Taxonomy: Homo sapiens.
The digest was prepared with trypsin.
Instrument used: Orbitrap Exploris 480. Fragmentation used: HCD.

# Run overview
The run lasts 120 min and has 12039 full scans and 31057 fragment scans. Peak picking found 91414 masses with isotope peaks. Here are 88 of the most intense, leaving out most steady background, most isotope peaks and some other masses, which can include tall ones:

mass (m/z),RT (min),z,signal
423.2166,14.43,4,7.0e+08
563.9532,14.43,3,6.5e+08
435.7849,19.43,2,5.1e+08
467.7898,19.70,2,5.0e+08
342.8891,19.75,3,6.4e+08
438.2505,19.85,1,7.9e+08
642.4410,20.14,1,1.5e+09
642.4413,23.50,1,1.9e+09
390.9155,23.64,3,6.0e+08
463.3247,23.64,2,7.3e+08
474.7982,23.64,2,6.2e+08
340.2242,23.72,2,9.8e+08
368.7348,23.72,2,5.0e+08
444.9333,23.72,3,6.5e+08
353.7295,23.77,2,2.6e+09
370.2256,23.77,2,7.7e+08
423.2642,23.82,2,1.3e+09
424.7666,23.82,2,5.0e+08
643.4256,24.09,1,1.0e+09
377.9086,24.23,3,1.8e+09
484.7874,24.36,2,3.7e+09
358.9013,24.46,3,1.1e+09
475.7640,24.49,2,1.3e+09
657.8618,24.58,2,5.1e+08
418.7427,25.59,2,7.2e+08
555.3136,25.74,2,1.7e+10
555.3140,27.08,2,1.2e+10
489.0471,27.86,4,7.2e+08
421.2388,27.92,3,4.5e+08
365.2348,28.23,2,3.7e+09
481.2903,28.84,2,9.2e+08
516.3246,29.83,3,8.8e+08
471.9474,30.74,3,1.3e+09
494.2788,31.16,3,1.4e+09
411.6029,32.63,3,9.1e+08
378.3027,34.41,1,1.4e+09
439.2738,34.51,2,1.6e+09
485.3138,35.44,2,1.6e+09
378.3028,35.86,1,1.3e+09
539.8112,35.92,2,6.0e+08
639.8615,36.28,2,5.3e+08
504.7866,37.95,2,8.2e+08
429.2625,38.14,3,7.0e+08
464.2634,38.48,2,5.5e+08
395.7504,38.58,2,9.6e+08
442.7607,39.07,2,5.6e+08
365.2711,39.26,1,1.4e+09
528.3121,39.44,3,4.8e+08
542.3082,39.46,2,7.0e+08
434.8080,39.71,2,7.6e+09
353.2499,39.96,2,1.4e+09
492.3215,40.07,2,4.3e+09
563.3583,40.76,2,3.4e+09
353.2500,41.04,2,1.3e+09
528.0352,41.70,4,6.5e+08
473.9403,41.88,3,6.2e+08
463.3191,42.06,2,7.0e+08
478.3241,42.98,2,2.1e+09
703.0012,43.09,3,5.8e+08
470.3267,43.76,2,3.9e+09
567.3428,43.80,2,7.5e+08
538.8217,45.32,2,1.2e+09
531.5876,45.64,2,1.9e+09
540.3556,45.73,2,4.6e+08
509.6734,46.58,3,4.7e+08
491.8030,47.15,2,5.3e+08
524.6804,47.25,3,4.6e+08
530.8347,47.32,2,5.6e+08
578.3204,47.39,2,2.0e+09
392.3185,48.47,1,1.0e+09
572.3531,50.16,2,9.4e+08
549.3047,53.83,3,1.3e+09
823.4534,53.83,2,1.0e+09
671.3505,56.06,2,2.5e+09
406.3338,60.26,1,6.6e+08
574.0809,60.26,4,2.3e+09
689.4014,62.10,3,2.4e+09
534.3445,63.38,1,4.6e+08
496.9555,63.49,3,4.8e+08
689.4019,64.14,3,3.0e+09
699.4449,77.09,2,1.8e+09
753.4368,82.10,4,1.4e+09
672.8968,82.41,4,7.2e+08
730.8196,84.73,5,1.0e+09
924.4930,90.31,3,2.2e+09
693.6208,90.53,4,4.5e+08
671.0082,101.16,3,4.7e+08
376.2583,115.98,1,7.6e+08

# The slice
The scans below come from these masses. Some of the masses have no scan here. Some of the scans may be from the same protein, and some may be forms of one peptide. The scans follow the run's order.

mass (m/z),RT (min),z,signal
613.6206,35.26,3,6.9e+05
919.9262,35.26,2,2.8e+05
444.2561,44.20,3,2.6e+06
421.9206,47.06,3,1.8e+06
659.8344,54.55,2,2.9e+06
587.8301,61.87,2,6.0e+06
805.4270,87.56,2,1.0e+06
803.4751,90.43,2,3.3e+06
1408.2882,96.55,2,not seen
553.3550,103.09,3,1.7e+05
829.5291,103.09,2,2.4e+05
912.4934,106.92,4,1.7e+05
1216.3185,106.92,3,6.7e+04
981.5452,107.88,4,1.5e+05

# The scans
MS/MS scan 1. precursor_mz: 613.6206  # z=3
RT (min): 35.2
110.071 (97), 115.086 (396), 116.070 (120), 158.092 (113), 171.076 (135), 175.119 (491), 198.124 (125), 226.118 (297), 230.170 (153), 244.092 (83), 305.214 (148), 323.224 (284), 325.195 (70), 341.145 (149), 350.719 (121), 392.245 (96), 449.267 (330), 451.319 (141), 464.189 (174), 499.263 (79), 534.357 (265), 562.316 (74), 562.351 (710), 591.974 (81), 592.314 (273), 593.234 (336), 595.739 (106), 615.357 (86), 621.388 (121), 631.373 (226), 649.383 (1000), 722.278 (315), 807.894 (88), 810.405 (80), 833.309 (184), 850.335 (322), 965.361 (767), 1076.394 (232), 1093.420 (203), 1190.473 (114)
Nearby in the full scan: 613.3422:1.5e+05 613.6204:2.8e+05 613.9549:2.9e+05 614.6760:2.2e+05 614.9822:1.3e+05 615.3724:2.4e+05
Peak annotations: 158.092 [y1-NH3], 175.119 [y1], 198.124 [internal-PQ-CO], 226.118 [internal-PQ], 244.092 [internal-QD], 305.214 [intact tag], 341.145 [internal-PQD], 392.245 [b1], 449.267 [b2], 464.189 [y3], 534.357 [a3], 562.351 [b3], 593.234 [y4], 595.739 [y9(2+)], 621.388 [a4], 631.373 [b4-H2O], 649.383 [b4], 722.278 [y5], 833.309 [y6-NH3], 850.335 [y6], 965.361 [y7], 1076.394 [y8-NH3], 1093.420 [y8], 1190.473 [y9]
Leading candidate: [+304.2071]-SGLSPQDQEEC[+57.0215]ER
Probability correct: 99%
From: Galactose-3-O-sulfotransferase 4 (GAL3ST4, Q96RP7)

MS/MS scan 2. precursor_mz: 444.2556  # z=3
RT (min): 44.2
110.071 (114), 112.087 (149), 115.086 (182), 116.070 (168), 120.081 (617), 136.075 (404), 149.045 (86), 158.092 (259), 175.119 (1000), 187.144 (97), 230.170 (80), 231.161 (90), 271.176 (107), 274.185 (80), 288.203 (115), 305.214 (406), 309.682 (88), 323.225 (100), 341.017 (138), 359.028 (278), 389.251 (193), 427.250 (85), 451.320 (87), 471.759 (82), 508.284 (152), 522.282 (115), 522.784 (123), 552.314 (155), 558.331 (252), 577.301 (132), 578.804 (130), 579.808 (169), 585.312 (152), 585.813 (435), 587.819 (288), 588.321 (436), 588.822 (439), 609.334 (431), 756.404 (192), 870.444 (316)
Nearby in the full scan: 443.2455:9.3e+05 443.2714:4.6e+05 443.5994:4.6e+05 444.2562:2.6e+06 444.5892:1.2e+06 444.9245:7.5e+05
Peak annotations: 112.087 [Imm-R-NH3], 120.081 [Imm-F], 136.075 [Imm-Y], 158.092 [y1-NH3], 175.119 [y1], 231.161 [b1(2+)], 271.176 [y2-NH3], 288.203 [y2], 305.214 [intact tag], 389.251 [y3], 471.759 [b5(2+)], 522.282 [b6(2+)], 522.784 [b6(2+)+i], 552.314 [y4], 558.331 [b2-NH3], 609.334 [y5], 756.404 [y6], 870.444 [y7]
Leading candidate: [+304.2071]-RNFGYTLR
Probability correct: 99%
From: Heparin cofactor 2 (SERPIND1, P05546)

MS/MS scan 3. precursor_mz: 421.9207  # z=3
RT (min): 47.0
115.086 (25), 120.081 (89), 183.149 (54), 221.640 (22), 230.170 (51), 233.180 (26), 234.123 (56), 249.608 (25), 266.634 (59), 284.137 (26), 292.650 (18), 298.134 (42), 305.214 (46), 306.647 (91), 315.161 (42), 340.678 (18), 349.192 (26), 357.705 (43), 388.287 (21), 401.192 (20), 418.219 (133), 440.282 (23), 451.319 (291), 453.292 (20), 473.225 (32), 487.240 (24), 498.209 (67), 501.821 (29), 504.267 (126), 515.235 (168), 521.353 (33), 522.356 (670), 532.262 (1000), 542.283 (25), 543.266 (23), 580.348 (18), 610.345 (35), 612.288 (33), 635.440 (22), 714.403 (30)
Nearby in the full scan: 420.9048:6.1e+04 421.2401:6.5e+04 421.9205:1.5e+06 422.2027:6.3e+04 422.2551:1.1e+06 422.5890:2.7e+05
Peak annotations: 120.081 [Imm-F], 234.123 [a2], 266.634 [b4(2+)], 305.214 [intact tag], 306.647 [b5-NH3(2+)], 315.161 [b5(2+)], 401.192 [b3-NH3], 418.219 [b3], 451.319 [y1], 501.821 [y6(2+)], 504.267 [a4], 515.235 [b4-NH3], 522.356 [y2], 532.262 [b4], 612.288 [b5-NH3], 635.440 [y3]
Leading candidate: NFRNPLAK[+304.2071]
Probability correct: 99%
From: Alpha-enolase (ENO1, P06733)

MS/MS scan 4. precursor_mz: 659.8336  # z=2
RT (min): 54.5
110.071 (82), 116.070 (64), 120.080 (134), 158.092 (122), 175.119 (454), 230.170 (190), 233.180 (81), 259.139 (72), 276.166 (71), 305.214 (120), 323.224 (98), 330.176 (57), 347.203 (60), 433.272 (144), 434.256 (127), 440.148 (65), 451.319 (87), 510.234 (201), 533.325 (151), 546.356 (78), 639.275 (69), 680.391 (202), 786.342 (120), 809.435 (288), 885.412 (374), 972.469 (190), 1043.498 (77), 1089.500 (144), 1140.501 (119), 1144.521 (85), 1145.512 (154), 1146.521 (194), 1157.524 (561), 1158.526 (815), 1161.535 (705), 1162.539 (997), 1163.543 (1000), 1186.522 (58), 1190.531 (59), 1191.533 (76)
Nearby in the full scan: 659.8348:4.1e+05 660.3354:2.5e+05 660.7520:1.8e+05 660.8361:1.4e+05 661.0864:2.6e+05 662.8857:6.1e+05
Peak annotations: 120.080 [Imm-F], 158.092 [y1-NH3], 175.119 [y1], 259.139 [y2-NH3], 276.166 [y2], 305.214 [intact tag], 330.176 [y3-NH3], 347.203 [y3], 434.256 [b1], 440.148 [internal-FEM[+31.9898]], 510.234 [y4], 533.325 [b2], 639.275 [y5], 680.391 [b3], 786.342 [y6], 809.435 [b4], 885.412 [y7], 972.469 [b5], 1043.498 [b6]
Leading candidate: [+304.2071]-EVFEM[+31.9898]ATR
Probability correct: 90%
From: Transforming protein RhoA (RHOA, P61586) (or a close relative)

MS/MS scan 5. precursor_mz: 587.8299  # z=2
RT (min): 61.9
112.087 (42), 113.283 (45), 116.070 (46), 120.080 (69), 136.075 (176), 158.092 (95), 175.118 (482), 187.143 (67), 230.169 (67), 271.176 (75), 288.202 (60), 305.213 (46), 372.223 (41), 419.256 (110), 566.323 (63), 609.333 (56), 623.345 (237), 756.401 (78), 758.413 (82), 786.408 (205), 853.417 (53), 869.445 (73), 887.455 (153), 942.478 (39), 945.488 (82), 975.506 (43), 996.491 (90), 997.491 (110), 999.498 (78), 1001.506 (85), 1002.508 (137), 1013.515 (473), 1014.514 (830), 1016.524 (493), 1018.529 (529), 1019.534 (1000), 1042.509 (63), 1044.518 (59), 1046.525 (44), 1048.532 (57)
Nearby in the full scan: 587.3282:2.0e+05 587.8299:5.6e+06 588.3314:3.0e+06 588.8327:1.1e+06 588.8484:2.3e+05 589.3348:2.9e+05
Compared with scan 2, the neutral mass is about 156.10 Da lighter. Shared peaks include that scan's y1, y2, y5 and y6.
Peak annotations: 112.087 [Imm-R-NH3], 120.080 [Imm-F], 136.075 [Imm-Y], 158.092 [y1-NH3], 175.118 [y1], 271.176 [y2-NH3], 288.202 [y2], 305.213 [intact tag], 372.223 [y3-NH3], 419.256 [b1], 566.323 [b2], 609.333 [y5], 623.345 [b3], 756.401 [y6], 758.413 [a4], 786.408 [b4], 869.445 [b5-H2O], 887.455 [b5]
Leading candidate: [+304.2071]-NFGYTLR
Probability correct: 99%
From: Heparin cofactor 2 (SERPIND1, P05546)

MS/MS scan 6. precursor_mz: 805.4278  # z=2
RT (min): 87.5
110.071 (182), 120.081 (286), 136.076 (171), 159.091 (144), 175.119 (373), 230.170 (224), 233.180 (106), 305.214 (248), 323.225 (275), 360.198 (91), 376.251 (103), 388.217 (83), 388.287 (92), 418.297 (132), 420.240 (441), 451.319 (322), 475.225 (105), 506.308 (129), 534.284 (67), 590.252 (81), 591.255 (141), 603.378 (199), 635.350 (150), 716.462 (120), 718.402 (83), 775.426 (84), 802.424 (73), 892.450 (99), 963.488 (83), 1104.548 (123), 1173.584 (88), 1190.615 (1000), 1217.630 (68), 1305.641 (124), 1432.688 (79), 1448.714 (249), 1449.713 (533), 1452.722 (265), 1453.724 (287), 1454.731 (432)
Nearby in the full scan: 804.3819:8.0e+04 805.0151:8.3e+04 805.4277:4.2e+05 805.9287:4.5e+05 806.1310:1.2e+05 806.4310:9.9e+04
Peak annotations: 120.081 [Imm-F], 175.119 [y1], 305.214 [intact tag], 420.240 [b1], 506.308 [y4], 534.284 [b2], 635.350 [y5], 718.402 [b4], 775.426 [b5], 892.450 [y8], 963.488 [y9], 1104.548 [b8], 1173.584 [y11-NH3], 1190.615 [y11], 1217.630 [b9]
Leading candidate: [+304.2071]-N[+0.9840]NLAGAEELFAR
Probability correct: 99%
From: Clathrin heavy chain 1 (CLTC, Q00610)

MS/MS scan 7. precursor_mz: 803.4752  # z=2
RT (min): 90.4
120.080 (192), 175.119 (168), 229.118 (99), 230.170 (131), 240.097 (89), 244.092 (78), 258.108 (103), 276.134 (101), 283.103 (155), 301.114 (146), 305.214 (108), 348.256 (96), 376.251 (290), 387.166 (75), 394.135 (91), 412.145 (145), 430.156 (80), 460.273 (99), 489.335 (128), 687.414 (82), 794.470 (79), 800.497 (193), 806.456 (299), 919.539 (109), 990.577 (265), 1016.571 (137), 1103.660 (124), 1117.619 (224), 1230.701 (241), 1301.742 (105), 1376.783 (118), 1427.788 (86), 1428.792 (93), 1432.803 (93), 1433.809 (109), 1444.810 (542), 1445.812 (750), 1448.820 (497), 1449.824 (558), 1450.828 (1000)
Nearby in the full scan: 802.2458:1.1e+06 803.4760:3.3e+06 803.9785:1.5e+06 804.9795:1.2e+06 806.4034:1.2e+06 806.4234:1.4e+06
Peak annotations: 175.119 [y1], 305.214 [intact tag], 348.256 [a1], 376.251 [b1], 489.335 [b2], 687.414 [y6], 794.470 [precursor-H2O(2+)], 800.497 [y7], 806.456 [b5], 919.539 [b6], 990.577 [b7], 1016.571 [y9], 1103.660 [b8], 1117.619 [y10], 1230.701 [y11]
Leading candidate: [+304.2071]-ALTSEIALLQSR
Probability correct: 99%
From: Dolichyl-diphosphooligosaccharide--protein glycosyltransferase subunit 1 (RPN1, P04843)

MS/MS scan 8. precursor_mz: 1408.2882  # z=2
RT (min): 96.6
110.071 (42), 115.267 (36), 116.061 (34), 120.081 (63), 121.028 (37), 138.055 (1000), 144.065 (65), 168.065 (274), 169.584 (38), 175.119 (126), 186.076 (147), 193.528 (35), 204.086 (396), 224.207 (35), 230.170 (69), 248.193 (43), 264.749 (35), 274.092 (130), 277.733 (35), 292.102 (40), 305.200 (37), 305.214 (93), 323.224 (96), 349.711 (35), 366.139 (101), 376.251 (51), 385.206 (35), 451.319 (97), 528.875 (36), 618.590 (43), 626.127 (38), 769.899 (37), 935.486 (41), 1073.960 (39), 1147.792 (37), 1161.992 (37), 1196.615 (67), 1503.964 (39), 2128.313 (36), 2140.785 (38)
Peak annotations: no assignments
Leading candidate: unassigned

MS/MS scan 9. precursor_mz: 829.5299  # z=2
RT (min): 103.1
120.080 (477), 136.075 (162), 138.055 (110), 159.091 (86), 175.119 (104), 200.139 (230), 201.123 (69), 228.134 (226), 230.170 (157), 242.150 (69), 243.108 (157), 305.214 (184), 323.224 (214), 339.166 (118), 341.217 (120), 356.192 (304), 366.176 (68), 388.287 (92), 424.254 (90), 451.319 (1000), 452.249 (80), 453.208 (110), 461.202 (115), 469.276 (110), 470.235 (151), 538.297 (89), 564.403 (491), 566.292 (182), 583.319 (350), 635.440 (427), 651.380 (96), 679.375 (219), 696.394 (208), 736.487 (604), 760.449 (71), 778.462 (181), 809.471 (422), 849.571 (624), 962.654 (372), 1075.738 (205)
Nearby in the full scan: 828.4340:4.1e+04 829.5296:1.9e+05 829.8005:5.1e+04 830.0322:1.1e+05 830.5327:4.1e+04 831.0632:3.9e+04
Peak annotations: 200.139 [a2], 228.134 [b2], 242.150 [internal-LQ], 243.108 [internal-QN], 305.214 [intact tag], 339.166 [b3-NH3], 341.217 [internal-NLL], 356.192 [b3], 451.319 [y1], 453.208 [b4-NH3], 469.276 [internal-LQNL], 470.235 [b4], 564.403 [y2], 566.292 [b5-NH3], 583.319 [b5], 635.440 [y3], 679.375 [b6-NH3], 736.487 [y4], 849.571 [y5], 962.654 [y6], 1075.738 [y7]
Leading candidate: NLQNLLILTAIK[+304.2071]
Probability correct: 99%
From: Clathrin heavy chain 1 (CLTC, Q00610) (or a close relative)

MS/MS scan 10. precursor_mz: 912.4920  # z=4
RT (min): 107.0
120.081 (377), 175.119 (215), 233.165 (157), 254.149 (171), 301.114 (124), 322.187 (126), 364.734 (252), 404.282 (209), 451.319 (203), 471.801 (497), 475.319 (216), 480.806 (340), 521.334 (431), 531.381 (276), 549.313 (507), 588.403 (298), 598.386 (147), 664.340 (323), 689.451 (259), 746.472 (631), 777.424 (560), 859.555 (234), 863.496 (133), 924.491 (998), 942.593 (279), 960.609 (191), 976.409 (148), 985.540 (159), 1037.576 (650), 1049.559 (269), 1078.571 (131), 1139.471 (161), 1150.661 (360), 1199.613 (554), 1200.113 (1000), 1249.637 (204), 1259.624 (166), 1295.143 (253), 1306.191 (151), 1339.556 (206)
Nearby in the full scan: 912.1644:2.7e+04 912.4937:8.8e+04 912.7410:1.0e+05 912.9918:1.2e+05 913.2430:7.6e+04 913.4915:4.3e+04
Peak annotations: 120.081 [Imm-F], 175.119 [y1], 301.114 [internal-GQD], 322.187 [y2], 404.282 [b1], 475.319 [b2], 549.313 [y4], 588.403 [b3], 664.340 [y5], 689.451 [b4], 746.472 [b5], 777.424 [y6], 859.555 [b6], 863.496 [b13(2+)], 924.491 [y7], 942.593 [b7-H2O], 960.609 [b7], 1037.576 [y8], 1049.559 [b16(2+)], 1150.661 [y9], 1199.613 [b19(2+)], 1200.113 [b19(2+)+i]
Leading candidate: [+304.2071]-VALTGLTVAEYFRDQEGQDVLLFIDNIFR
Probability correct: 99%
From: ATP synthase F(1) complex subunit beta, mitochondrial (ATP5F1B, P06576)

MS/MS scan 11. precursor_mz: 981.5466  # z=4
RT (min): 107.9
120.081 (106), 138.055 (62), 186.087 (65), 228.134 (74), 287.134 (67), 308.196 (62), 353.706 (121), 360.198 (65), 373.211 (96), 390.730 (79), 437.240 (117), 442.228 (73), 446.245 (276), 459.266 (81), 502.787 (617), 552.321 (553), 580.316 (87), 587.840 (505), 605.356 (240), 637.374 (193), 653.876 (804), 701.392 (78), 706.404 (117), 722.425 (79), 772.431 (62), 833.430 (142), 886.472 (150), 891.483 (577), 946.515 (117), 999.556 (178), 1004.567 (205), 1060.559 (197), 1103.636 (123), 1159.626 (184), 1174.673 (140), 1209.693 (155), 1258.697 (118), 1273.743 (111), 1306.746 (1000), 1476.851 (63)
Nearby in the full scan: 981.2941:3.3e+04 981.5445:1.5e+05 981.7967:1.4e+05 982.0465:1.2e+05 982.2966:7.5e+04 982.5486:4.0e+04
Peak annotations: 120.081 [Imm-F], 228.134 [internal-GAV], 308.196 [internal-LPP], 360.198 [y3], 459.266 [y4], 605.356 [y11(2+)], 653.876 [y12(2+)], 701.392 [y6], 772.431 [y7], 886.472 [y8], 999.556 [y9], 1209.693 [y11], 1306.746 [y12], 1476.851 [y14]
Leading candidate: [+304.2071]-AGAATGRIVAVIGAVVDVQ[+0.9840]FDEGLPPILNALEVQGR selected as M+2
Probability correct: 60%
Other candidates: [+304.2071]-AGAATGRIVAVIGAVVDVQFDEGLPPILNALEVQGR selected as M+3 (prob. 25%)
From: ATP synthase F(1) complex subunit beta, mitochondrial (ATP5F1B, P06576)

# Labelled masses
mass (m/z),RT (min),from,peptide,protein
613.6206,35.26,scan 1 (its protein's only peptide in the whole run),[+304.2071]-SGLSPQDQEEC[+57.0215]ER,GAL3ST4 (rests on one peptide)
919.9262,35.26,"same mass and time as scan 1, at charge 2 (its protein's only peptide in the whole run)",[+304.2071]-SGLSPQDQEEC[+57.0215]ER,GAL3ST4 (rests on one peptide)
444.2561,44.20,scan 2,[+304.2071]-RNFGYTLR,SERPIND1
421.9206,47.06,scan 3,NFRNPLAK[+304.2071],ENO1
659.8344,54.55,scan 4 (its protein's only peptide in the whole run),[+304.2071]-EVFEM[+31.9898]ATR,RHOA (or a close relative) (rests on one peptide)
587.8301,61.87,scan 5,[+304.2071]-NFGYTLR,SERPIND1
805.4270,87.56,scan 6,[+304.2071]-N[+0.9840]NLAGAEELFAR,CLTC
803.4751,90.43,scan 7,[+304.2071]-ALTSEIALLQSR,RPN1
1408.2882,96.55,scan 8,unassigned,-
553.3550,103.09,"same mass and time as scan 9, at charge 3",NLQNLLILTAIK[+304.2071],CLTC (or a close relative)
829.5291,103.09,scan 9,NLQNLLILTAIK[+304.2071],CLTC (or a close relative)
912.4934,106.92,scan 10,[+304.2071]-VALTGLTVAEYFRDQEGQDVLLFIDNIFR,ATP5F1B
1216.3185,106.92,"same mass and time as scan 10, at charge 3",[+304.2071]-VALTGLTVAEYFRDQEGQDVLLFIDNIFR,ATP5F1B
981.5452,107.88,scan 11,[+304.2071]-AGAATGRIVAVIGAVVDVQ[+0.9840]FDEGLPPILNALEVQGR selected as M+2 (uncertain),ATP5F1B

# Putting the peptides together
- Scans 2 and 5: 2 peptides of Heparin cofactor 2 (SERPIND1, P05546). These scans cover residues 212-219 of its 499 residues.
- Scans 6 and 9: 2 peptides of Clathrin heavy chain 1 (CLTC, Q00610). These scans cover residues 355-366 and 1023-1034 of its 1675 residues. 1 of the peptides could also come from a close relative.
- Scans 10 and 11: 2 peptides of ATP synthase F(1) complex subunit beta, mitochondrial (ATP5F1B, P06576). These scans cover residues 56-91 and 282-310 of its 529 residues.